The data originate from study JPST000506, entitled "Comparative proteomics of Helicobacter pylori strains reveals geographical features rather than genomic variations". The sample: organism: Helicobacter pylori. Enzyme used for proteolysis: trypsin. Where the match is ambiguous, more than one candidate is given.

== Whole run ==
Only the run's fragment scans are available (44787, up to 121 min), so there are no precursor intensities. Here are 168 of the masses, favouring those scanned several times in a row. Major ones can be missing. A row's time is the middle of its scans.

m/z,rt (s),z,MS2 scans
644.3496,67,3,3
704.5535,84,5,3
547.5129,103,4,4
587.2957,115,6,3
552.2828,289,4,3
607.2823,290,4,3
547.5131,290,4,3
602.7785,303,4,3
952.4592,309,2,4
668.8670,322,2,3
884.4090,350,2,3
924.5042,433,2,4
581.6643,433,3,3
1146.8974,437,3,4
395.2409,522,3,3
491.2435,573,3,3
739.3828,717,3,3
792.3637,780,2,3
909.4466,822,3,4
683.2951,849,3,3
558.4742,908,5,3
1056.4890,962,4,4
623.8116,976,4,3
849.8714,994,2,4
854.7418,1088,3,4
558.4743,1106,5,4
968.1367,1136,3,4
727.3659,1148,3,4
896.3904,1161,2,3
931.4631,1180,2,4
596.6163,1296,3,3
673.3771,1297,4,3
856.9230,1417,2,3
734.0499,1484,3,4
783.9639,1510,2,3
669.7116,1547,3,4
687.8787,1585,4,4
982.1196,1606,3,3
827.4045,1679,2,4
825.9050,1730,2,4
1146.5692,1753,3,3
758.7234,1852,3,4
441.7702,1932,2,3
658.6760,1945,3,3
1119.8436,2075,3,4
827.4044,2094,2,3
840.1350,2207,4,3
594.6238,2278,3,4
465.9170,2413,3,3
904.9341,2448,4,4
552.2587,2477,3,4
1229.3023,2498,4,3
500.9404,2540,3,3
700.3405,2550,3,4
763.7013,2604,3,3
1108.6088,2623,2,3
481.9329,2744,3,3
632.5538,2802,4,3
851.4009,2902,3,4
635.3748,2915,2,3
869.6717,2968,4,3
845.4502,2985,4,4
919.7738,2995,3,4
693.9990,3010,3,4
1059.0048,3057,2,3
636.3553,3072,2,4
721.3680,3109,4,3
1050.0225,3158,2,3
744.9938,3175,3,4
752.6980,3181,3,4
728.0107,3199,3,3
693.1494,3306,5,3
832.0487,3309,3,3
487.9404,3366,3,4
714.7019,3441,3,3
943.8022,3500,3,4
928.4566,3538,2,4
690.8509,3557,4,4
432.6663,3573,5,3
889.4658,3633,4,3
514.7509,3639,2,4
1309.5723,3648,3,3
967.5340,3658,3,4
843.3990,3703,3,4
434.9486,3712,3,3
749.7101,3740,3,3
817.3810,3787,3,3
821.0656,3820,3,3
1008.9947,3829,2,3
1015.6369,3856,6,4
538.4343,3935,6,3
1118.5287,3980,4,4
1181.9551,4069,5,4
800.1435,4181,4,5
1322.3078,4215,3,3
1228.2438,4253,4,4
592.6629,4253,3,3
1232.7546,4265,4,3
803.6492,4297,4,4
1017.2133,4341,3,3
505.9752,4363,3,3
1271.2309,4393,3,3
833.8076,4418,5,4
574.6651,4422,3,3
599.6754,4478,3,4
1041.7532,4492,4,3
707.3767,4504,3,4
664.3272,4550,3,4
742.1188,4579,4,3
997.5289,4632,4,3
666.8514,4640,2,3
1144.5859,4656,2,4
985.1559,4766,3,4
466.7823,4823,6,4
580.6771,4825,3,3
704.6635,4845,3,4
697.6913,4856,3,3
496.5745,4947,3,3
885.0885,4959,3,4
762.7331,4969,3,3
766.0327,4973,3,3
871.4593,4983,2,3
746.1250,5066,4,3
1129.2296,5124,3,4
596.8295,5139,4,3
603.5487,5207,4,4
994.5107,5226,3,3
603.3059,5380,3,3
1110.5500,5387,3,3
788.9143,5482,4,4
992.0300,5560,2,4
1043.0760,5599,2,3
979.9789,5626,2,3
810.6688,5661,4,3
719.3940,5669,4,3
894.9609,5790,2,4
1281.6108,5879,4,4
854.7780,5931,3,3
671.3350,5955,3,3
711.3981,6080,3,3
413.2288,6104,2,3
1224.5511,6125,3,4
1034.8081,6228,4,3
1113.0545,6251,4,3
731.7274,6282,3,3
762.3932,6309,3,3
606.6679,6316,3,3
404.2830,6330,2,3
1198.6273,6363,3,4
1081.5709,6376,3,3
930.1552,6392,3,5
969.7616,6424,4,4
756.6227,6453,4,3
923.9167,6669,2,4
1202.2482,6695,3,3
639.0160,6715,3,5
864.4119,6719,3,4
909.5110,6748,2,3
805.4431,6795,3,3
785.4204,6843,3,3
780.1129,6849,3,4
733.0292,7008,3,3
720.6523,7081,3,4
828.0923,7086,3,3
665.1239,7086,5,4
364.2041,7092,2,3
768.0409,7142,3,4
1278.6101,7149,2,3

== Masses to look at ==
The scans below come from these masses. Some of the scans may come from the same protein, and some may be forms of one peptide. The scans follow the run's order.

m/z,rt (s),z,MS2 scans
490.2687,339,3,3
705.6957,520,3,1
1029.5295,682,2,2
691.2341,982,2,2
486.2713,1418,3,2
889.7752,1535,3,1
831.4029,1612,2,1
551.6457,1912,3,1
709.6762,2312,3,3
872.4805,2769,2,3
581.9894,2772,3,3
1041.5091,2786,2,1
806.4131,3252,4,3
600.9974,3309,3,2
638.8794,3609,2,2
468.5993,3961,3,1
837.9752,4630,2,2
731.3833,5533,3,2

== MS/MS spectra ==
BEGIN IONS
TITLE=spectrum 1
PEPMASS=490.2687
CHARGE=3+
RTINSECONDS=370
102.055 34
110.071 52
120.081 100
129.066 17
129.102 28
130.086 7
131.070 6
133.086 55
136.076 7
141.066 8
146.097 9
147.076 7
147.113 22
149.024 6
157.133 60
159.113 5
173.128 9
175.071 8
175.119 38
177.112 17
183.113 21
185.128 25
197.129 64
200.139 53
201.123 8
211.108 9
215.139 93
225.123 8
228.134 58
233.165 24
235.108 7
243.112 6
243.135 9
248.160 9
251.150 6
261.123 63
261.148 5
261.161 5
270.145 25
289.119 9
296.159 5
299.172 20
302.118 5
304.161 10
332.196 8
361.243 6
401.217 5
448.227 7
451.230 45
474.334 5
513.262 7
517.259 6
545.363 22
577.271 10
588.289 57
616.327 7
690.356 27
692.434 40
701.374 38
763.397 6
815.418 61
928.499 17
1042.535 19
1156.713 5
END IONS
Identified fragments: y1 +R 175.12, y2 +E 304.16, y3 +F 451.23, y4 +H 588.29, y5 +L 701.37, y6 +N 815.42, y7 +L 928.50, y8 +N 1042.54, b2 +EL 243.14, y8-17^2+ 513.26, b2-18 225.12, b3-18 296.16, a1 102.06, a2 215.14, internal LA-28 157.13, internal LA 185.13, internal LN-28 200.14, internal LN 228.13, internal LH 251.15, internal ALN 299.17, immonium H 110.07, immonium F 120.08
Putative peptide: ELALNLNLHFER, probability 0.99

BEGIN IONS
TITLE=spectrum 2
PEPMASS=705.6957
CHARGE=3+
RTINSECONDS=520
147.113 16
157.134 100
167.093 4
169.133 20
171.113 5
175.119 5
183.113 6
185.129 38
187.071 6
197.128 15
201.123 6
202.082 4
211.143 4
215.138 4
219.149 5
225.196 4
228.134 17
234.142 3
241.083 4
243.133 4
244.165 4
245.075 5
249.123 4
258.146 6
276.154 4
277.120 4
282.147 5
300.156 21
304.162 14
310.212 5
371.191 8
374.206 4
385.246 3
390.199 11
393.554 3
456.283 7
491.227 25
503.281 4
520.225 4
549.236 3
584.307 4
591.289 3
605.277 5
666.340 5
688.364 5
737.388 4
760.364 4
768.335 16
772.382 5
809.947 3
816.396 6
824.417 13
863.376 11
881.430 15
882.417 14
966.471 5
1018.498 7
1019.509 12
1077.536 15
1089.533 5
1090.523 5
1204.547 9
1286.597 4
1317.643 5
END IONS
Identified fragments: y1 +K 147.11, y2 +E 276.15, y3 +N 390.20, y4 +L 503.28, y5 +Y 666.34, y6 +A 737.39, y7 +S 824.42, y8 +H(+57.02) 1018.50, y9 +A 1089.53, y10 +D 1204.55, y11 +L 1317.64, y14^2+ +LSN 816.40, b2 +AI 185.13, b4 +EG 371.19, y2-18 258.15, a2 157.13, internal GL 171.11, internal LS-18 183.11, internal EG 187.07, internal LS 201.12, internal SN 202.08, internal IE-28 215.14, internal NL 228.13, internal IE 243.13, internal IEG-18 282.15, internal IEG 300.16
Putative peptide: AIEGLLSNLDAH(+57.02)SAYLNEK, probability 0.75

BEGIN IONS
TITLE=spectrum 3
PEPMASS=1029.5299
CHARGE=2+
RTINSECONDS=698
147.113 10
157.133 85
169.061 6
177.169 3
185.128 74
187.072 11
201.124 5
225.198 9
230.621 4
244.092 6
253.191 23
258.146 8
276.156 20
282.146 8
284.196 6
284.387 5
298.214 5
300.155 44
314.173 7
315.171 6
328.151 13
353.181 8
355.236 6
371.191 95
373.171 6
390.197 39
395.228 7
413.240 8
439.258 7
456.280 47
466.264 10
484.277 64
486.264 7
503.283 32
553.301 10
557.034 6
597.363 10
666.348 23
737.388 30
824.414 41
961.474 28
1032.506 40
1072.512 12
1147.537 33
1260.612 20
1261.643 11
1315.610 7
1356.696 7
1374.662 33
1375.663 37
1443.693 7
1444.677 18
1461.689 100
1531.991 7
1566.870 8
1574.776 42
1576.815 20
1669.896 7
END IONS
Identified fragments: y1 +K 147.11, y2 +E 276.16, y3 +N 390.20, y4 +L 503.28, y5 +Y 666.35, y6 +A 737.39, y7 +S 824.41, y8 +H 961.47, y9 +A 1032.51, y10 +D 1147.54, y11 +L 1260.61, y12 +N 1374.66, y13 +S 1461.69, y14 +L 1574.78, b2 +AI 185.13, b3 +E 314.17, b4 +G 371.19, b5 +L 484.28, b6 +L 597.36, y2-18 258.15, y3-17 373.17, y4-17 486.26, y13-18 1443.69, y13-17 1444.68, b4-18 353.18, b5-18 466.26, b14-17 1375.66, a2 157.13, a5 456.28, internal EG-18 169.06, internal EG 187.07, internal LS 201.12, internal NE 244.09, internal IEG-18 282.15, internal GLL 284.20, internal IEG 300.16, internal IEGL 413.24
Putative peptide: AIEGLLSNLDAHSAYLNEK, probability 0.99

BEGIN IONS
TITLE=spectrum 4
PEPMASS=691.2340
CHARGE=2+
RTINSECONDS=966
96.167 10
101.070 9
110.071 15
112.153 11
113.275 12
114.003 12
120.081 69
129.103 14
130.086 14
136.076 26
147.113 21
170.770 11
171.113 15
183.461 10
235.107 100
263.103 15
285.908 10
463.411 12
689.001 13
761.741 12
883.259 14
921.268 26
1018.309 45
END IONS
Identified fragments: -
Putative peptide: unassigned

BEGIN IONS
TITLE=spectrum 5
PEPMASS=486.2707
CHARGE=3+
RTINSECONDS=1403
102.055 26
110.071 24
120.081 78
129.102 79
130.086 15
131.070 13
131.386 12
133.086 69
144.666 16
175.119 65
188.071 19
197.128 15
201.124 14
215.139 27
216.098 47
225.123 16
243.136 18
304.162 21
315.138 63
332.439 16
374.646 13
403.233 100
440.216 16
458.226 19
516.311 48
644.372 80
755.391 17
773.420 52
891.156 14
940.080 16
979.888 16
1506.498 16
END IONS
Identified fragments: y1 +R 175.12, y2 +E 304.16, y3 +V 403.23, y4 +I 516.31, y6 +GA 644.37, y7 +E 773.42, b2 +EL 243.14, b4 +SQ 458.23, y7-18 755.39, b2-18 225.12, b4-18 440.22, a1 102.06, a2 215.14, internal LS 201.12, internal SQ 216.10
Putative peptide: ELSQILEGAIVER, probability 0.99

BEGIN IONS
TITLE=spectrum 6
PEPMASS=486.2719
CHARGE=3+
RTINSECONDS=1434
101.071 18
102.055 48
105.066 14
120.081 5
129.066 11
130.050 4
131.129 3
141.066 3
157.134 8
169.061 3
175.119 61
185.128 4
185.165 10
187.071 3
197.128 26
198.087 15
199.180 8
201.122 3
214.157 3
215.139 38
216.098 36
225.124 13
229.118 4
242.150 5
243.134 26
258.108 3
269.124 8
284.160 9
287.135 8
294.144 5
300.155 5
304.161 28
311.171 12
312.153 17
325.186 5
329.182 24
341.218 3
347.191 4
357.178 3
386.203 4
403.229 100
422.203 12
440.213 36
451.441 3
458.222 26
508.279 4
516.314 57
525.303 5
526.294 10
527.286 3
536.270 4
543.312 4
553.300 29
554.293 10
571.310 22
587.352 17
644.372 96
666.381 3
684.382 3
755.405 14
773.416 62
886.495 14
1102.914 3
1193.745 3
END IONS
The same precursor as scan 5. Recurring here: that scan's b2, b4, y1, y2, y3, y4, y6 and y7.
Identified fragments: y1 +R 175.12, y2 +E 304.16, y3 +V 403.23, y4 +I 516.31, y5 +A 587.35, y6 +G 644.37, y7 +E 773.42, y8 +L 886.50, b2 +EL 243.13, b4 +SQ 458.22, b5 +I 571.31, y2-17 287.14, y3-17 386.20, y7-18 755.41, b2-18 225.12, b3-18 312.15, b4-18 440.21, b5-18 553.30, b6-18 666.38, a1 102.06, a2 215.14, a5 543.31, internal GA 129.07, internal AI-28 157.13, internal EG-18 169.06, internal AI 185.13, internal EG 187.07, internal SQ-18 198.09, internal LS 201.12, internal QI-28 214.16, internal SQ 216.10, internal VE 229.12, internal QI 242.15, internal EGA 258.11, internal LEG 300.16, internal LSQ-18 311.17, internal LSQ 329.18, internal GAIV 341.22, immonium Q 101.07
Putative peptide: ELSQILEGAIVER, probability 0.99

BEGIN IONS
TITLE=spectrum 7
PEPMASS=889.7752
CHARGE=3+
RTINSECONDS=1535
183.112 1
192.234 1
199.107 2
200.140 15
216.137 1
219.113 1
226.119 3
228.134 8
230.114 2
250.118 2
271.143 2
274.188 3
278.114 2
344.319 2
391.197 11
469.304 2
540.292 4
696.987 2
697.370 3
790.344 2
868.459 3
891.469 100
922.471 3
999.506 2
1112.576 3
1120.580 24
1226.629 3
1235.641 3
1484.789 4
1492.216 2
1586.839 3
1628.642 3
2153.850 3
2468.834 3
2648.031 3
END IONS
Identified fragments: y2 +VR 274.19, y4 +HE 540.29, y7 +TNI 868.46, y8 +M 999.51, y9 +L 1112.58, y10 +N 1226.63, b2 +NL 228.13, b3 +Y 391.20, a2 200.14
Putative peptide: NLYMGVNYQTGSINLMTNIHEVR, probability 0.90

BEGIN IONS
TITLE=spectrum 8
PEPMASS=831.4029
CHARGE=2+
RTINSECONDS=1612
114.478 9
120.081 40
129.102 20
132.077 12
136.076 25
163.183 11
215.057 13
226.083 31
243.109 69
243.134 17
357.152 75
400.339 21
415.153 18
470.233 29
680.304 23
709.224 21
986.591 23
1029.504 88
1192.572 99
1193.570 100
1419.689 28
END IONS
Identified fragments: y9 1029.50, y10 +Y 1192.57, y12 +NI 1419.69, b2 +NQ 243.11, b3 +N 357.15, b4 +I 470.23, b2-17 226.08, immonium F 120.08, immonium Y 136.08, y10 iso1 1193.57
Putative peptide: NQNIYGFEFLSSSR, probability 0.90

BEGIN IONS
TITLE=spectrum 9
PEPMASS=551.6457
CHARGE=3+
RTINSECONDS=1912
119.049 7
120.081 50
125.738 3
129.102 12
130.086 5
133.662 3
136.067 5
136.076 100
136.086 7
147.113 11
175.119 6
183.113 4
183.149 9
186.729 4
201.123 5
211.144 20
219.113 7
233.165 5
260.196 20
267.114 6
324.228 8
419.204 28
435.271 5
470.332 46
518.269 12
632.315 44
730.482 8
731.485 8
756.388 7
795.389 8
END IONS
Identified fragments: y1 +K 147.11, y2 +I 260.20, y4 +PI 470.33, y6 +FI 730.48, b3 +RFD 419.20, b4 +V 518.27, b5 +N 632.32, y1-18 129.10, y1-17 130.09, internal IP-28 183.15, internal IP 211.14, internal IPI 324.23, immonium F 120.08, immonium Y 136.08
Putative peptide: RFDVNYQFIPIIK, probability 0.99

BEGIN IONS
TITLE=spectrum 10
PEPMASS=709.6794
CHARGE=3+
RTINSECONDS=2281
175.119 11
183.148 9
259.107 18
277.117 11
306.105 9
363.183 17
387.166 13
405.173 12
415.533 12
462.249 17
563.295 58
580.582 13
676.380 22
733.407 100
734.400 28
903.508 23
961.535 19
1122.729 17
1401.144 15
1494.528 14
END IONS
Identified fragments: y1 +R 175.12, y3 +GM 363.18, y4 +V 462.25, y5 +T 563.30, y6 +I 676.38, y7 +G 733.41, y9 +GL 903.51, b2 +EF 277.12, b3 +Q 405.17, b2-18 259.11, b3-18 387.17
Putative peptide: EFQAQTEGEFGGLGITVGMR, probability 0.90

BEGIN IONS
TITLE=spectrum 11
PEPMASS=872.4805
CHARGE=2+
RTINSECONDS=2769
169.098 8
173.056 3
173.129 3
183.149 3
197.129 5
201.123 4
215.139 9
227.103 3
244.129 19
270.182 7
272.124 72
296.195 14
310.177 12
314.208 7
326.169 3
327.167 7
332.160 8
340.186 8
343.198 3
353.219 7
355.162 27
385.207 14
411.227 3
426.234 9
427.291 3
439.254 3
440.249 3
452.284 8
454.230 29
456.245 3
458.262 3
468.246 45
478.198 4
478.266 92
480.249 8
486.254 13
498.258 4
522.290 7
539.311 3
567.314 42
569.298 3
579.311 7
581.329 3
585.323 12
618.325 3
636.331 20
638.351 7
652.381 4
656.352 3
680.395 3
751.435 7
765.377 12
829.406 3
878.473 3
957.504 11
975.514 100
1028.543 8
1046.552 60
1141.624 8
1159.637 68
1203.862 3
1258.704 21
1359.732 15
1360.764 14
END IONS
Identified fragments: y2 +YK 310.18, y4 +PA 478.27, y5 +T 579.31, y6 +G 636.33, y7 +E 765.38, y8 +L 878.47, y9 +P 975.51, y10 +A 1046.55, y11 +I 1159.64, y12 +V 1258.70, b2 +DG 173.06, b3 +V 272.12, b4 +L 385.21, b5 +T 486.25, b6 +V 585.32, y6-18 618.33, y9-18 957.50, y10-18 1028.54, y11-18 1141.62, b5-18 468.25, b6-18 567.31, b7-18 680.40, b8-18 751.44, a3 244.13, a5 458.26, internal AP 169.10, internal TV-28 173.13, internal LT-18 197.13, internal TV 201.12, internal LT 215.14, internal GVL 270.18, internal VLT-18 296.20, internal VLT 314.21, internal GTPA 327.17, internal PAY 332.16, internal PLE 340.19, internal LTVI 427.29, internal PLEGT 498.26
Putative peptide: DGVLTVIAPLEGTPAYK, probability 0.99

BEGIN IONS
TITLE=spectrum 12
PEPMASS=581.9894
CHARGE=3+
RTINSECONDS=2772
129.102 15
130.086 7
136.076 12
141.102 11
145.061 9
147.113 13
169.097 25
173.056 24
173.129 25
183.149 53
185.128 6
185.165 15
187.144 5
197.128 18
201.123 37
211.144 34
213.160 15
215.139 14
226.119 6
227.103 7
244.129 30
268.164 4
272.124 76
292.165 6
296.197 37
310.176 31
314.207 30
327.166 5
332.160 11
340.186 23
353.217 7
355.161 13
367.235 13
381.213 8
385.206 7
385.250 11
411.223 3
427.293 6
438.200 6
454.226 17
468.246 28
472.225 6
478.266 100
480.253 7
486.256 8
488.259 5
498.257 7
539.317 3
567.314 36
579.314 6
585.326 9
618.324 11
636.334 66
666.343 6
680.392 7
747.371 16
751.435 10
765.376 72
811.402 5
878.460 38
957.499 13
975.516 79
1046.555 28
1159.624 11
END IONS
Same neutral mass as scan 11, at another charge and at about the same time. The peaks in common include scan 11's y2, y4, y5, y6, y7, y8, y9 and y10.
Identified fragments: y1 +K 147.11, y2 +Y 310.18, y3 +A 381.21, y4 +P 478.27, y5 +T 579.31, y6 +G 636.33, y7 +E 765.38, y8 +L 878.46, y9 +P 975.52, y9^2+ 488.26, y10 +A 1046.56, b2 +DG 173.06, b3 +V 272.12, b4 +L 385.21, b5 +T 486.26, b6 +V 585.33, y1-18 129.10, y1-17 130.09, y2-18 292.17, y6-18 618.32, y7-18 747.37, y9-18 957.50, b5-18 468.25, b6-18 567.31, b8-18 751.44, a2 145.06, a3 244.13, internal AP-28 141.10, internal AP 169.10, internal TV-28 173.13, internal PL-28 183.15, internal IA 185.13, internal VL-28 185.17, internal LT-28 187.14, internal LT-18 197.13, internal TV 201.12, internal PL 211.14, internal VL 213.16, internal LT 215.14, internal VLT-18 296.20, internal VLT 314.21, internal GTPA 327.17, internal PAY 332.16, internal PLE 340.19, internal APLE 411.22, internal LTVI 427.29, internal PLEGT 498.26, immonium Y 136.08
Putative peptide: DGVLTVIAPLEGTPAYK, probability 0.99

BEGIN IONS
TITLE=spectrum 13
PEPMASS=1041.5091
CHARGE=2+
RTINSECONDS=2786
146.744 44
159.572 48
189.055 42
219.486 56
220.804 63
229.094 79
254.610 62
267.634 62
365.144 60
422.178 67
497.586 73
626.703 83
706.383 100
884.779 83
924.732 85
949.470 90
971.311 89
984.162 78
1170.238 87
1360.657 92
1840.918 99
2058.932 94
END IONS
Identified fragments: y6 706.38, y8 +EN 949.47, b2 +NN 229.09
Putative peptide: NNFSSGINSIVENPADYLK, probability 0.60

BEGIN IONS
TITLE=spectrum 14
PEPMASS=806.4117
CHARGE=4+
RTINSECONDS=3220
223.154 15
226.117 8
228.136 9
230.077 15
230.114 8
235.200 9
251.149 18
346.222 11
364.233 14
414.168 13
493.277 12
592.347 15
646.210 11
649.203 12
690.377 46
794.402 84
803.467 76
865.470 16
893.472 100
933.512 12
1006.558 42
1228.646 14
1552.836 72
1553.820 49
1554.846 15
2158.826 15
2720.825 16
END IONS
Identified fragments: -
Putative peptide: no reliable match

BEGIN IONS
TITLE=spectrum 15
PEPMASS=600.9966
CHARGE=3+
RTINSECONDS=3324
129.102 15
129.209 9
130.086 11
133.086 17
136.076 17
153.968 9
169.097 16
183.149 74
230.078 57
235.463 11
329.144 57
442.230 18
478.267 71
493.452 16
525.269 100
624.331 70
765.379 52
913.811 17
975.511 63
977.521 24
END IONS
Identified fragments: y4 478.27, y7 +EGT 765.38, y9 +PL 975.51, b2 +(+57.02)-DG 230.08, b3 +V 329.14, b4 +L 442.23, y1-18 129.10, y1-17 130.09, b5-18 525.27, b6-18 624.33, internal AP 169.10, immonium Y 136.08
Putative peptide: (+57.02)-DGVLTVIAPLEGTPAYK, probability 0.40

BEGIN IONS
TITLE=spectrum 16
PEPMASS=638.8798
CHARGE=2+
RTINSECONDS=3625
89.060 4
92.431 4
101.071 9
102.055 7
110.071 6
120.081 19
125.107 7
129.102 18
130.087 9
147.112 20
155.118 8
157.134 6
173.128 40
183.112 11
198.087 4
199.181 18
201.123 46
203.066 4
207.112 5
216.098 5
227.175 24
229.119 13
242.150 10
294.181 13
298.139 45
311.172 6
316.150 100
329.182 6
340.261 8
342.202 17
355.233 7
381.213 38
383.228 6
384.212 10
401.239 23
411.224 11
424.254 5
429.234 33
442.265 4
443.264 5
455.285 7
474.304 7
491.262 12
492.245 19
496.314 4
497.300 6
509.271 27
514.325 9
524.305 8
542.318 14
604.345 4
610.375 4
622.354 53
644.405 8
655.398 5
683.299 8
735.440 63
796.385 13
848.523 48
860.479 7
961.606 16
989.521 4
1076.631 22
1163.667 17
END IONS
Identified fragments: y1 +K 147.11, y2 +F 294.18, y3 +S 381.21, y4 +Q 509.27, y5 +L 622.35, y6 +L 735.44, y7 +L 848.52, y8 +L 961.61, y9 +D 1076.63, y10 +S 1163.67, b2 +LS 201.12, b3 +D 316.15, b4 +L 429.23, b5 +L 542.32, b6 +L 655.40, y1-18 129.10, y1-17 130.09, y4-18 491.26, y4-17 492.25, y5-18 604.35, b2-18 183.11, b3-18 298.14, b4-18 411.22, b5-18 524.31, a2 173.13, a4 401.24, a5 514.33, internal QS-18 198.09, internal LL-28 199.18, internal SD 203.07, internal QS 216.10, internal LL 227.18, internal DL 229.12, internal LQ 242.15, internal LQS-18 311.17, internal LQS 329.18, internal LLL 340.26, internal DLL 342.20, internal LLQ 355.23, internal LLQS 442.27, internal DLLL 455.29, immonium Q 101.07, immonium F 120.08
Putative peptide: LSDLLLLQSFK, probability 0.60; LSDILLLQSFK, probability 0.35
The I/L forms fit the peaks equally well.

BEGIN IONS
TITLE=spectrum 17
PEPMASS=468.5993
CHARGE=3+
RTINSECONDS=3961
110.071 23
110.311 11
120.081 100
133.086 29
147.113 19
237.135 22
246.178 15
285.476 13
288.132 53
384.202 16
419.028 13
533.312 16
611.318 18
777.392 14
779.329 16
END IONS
Identified fragments: y1 +K 147.11, y2 +V 246.18, y4 +TW 533.31, b2 +VH 237.14, b3 +F 384.20, internal TW 288.13, immonium H 110.07, immonium F 120.08
Putative peptide: VHFLNFITWVK, probability 0.99

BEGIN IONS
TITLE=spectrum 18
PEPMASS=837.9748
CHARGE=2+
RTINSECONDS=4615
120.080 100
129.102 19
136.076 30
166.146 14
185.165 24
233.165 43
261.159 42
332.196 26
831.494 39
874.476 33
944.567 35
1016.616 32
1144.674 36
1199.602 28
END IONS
Identified fragments: y8 831.49, y9 +I 944.57, y11 +EA 1144.67, b2 +IF 261.16, b3 +A 332.20, y1-18 129.10, a2 233.17, immonium F 120.08
Putative peptide: IFAQAEAISIVSNAIK, probability 0.55; IFAQAEAISLVSNAIK, probability 0.35
The I/L forms fit the peaks equally well.

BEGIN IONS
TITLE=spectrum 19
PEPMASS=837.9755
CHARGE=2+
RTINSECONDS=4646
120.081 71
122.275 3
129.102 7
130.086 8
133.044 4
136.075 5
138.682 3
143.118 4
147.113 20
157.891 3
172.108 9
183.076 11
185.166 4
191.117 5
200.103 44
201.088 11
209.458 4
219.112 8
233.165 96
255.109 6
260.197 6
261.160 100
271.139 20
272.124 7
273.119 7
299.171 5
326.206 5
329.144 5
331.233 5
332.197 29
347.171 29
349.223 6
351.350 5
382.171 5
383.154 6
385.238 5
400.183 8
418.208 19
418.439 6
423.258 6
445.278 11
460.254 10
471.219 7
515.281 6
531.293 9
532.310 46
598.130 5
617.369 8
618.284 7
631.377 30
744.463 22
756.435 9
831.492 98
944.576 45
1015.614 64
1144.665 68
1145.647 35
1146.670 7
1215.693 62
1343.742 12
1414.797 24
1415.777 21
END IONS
Identified fragments: y1 +K 147.11, y2 +I 260.20, y3 +A 331.23, y4 +N 445.28, y5 +S 532.31, y6 +V 631.38, y7 +I 744.46, y8 +S 831.49, y9 +I 944.58, y10 +A 1015.61, y11 +E 1144.67, y12 +A 1215.69, y13 +Q 1343.74, y14 +A 1414.80, b2 +IF 261.16, b3 +A 332.20, b4 +Q 460.25, b5 +A 531.29, y1-18 129.10, y1-17 130.09, y5-17 515.28, a2 233.17, internal AQ-28 172.11, internal AE-18 183.08, internal FA-28 191.12, internal AQ 200.10, internal AE 201.09, internal FA 219.11, internal SNA-18 255.11, internal AQA 271.14, internal AEA 272.12, internal SNA 273.12, internal NAI 299.17, internal QAE 329.14, internal FAQ 347.17, internal AQAE 400.18, internal FAQA 418.21, immonium F 120.08
Putative peptide: IFAQAEAISIVSNAIK, probability 0.60; IFAQAEAISLVSNAIK, probability 0.35
The I/L forms fit the peaks equally well.

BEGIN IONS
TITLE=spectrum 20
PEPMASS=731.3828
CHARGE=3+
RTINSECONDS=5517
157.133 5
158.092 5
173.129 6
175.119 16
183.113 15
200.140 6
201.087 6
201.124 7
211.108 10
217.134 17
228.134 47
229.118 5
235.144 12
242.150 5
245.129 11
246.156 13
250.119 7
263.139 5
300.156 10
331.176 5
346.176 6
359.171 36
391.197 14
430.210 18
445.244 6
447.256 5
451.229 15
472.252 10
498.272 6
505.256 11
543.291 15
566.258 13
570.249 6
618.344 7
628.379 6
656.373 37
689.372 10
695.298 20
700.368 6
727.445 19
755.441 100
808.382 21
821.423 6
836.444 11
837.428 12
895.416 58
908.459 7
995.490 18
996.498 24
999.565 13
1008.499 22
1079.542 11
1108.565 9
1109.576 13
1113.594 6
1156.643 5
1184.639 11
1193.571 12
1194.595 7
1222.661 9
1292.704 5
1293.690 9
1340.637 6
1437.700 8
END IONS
Identified fragments: y1 +R 175.12, y3 +FE 451.23, y4 +D 566.26, y5 +E 695.30, y6 +L 808.38, y7 +S 895.42, y8 +L 1008.50, y9 +A 1079.54, y10 +N 1193.57, y11 +F 1340.64, y12 +P 1437.70, b4 472.25, b5 +A 543.29, b6 +I 656.37, b7 +V 755.44, b9 +PF 999.57, b10 +N 1113.59, b11 +A 1184.64, y1-17 158.09, b5-18^2+ 263.14, a6 628.38, a7 727.45, a11 1156.64, internal LS-28 173.13, internal LS-18 183.11, internal LS 201.12, internal PF-28 217.13, internal ID 229.12, internal PF 245.13, internal IDA 300.16, internal PFN 359.17, internal PFNA 430.21
Putative peptide: SRIDAIVPFNALSLEDFER, probability 0.99

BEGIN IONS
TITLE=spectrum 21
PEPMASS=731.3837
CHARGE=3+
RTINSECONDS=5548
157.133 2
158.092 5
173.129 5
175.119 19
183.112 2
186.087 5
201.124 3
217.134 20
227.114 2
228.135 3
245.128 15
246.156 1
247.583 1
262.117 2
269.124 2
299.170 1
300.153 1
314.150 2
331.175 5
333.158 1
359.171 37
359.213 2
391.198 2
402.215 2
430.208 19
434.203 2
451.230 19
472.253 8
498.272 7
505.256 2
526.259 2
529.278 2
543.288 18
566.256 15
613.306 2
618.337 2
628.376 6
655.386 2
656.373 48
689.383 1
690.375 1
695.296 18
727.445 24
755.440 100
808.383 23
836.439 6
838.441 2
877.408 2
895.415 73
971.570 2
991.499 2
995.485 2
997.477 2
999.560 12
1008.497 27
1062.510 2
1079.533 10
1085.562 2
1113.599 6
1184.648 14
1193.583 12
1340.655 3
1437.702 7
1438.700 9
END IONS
The same precursor as scan 20. Shared peaks include scan 20's y5, y6, y7, y8, y9, y10, y11 and y12.
Identified fragments: y1 +R 175.12, y3 +FE 451.23, y4 +D 566.26, y5 +E 695.30, y6 +L 808.38, y7 +S 895.42, y8 +L 1008.50, y9 +A 1079.53, y10 +N 1193.58, y11 +F 1340.66, y12 +P 1437.70, b4 472.25, b5 +A 543.29, b6 +I 656.37, b7 +V 755.44, b9 +PF 999.56, b10 +N 1113.60, b11 +A 1184.65, y1-17 158.09, y3-17 434.20, y7-18 877.41, y9-17 1062.51, b2-17 227.11, b5-17 526.26, a6 628.38, a7 727.45, a9 971.57, internal LS-28 173.13, internal LS-18 183.11, internal NA 186.09, internal LS 201.12, internal PF-28 217.13, internal PF 245.13, internal FN 262.12, internal NAL 299.17, internal IDA 300.15, internal FNA 333.16, internal PFN 359.17, internal PFNA 430.21, y12 iso1 1438.70
Putative peptide: SRIDAIVPFNALSLEDFER, probability 0.99

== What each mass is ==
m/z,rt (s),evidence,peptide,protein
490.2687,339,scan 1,ELALNLNLHFER,Chaperone protein ClpB (A0A1Q9JAK5)
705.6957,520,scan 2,AIEGLLSNLDAH(+57.02)SAYLNEK (uncertain),"Peptidase S41 (A0ABD6QXG8), if the peptide is right"
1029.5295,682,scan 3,AIEGLLSNLDAHSAYLNEK,Peptidase S41 (A0ABD6QXG8)
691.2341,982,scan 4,unknown,-
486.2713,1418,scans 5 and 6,ELSQILEGAIVER,a variant or close relative of map
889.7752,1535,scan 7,NLYMGVNYQTGSINLMTNIHEVR,Outer membrane protein (A0AB74KM32)
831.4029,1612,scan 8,NQNIYGFEFLSSSR,lptD
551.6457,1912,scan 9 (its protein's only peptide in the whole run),RFDVNYQFIPIIK,Membrane-bound lytic murein transglycosylase D (A0A6F8ERY5) (rests on one peptide)
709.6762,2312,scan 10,EFQAQTEGEFGGLGITVGMR,Peptidase S41 (A0ABD6QXG8)
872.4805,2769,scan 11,DGVLTVIAPLEGTPAYK,Peptidase S41 (A0ABD6QXG8)
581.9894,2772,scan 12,DGVLTVIAPLEGTPAYK,Peptidase S41 (A0ABD6QXG8)
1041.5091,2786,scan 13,NNFSSGINSIVENPADYLK (uncertain),"lptD, if the peptide is right"
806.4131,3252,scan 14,unknown,-
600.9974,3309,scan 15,(+57.02)-DGVLTVIAPLEGTPAYK (only a guess),"Peptidase S41 (A0ABD6QXG8), if the peptide is right"
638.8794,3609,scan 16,LSDLLLLQSFK (I or L uncertain),Chaperone protein ClpB (A0A1Q9JAK5)
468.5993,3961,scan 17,VHFLNFITWVK,a variant or close relative of mboIIM
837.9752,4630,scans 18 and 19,IFAQAEAISIVSNAIK (I or L uncertain),Chaperone protein ClpB (A0A1Q9JAK5)
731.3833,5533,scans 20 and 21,SRIDAIVPFNALSLEDFER,Chaperone protein ClpB (A0A1Q9JAK5)

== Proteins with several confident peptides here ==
- Scans 1, 16, 18, 19, 20 and 21: 4 peptides of Chaperone protein ClpB (BIZ48_02615, A0A1Q9JAK5). These scans cover residues 448-463, 495-506, 627-645 and 701-711 of its 741 residues.
- Scans 3, 10, 11 and 12: 3 peptides of Peptidase S41 (B0X56_03870, A0ABD6QXG8). These scans cover residues 79-97 and 101-137 of its 459 residues. Scans 2 and 15 may belong here too.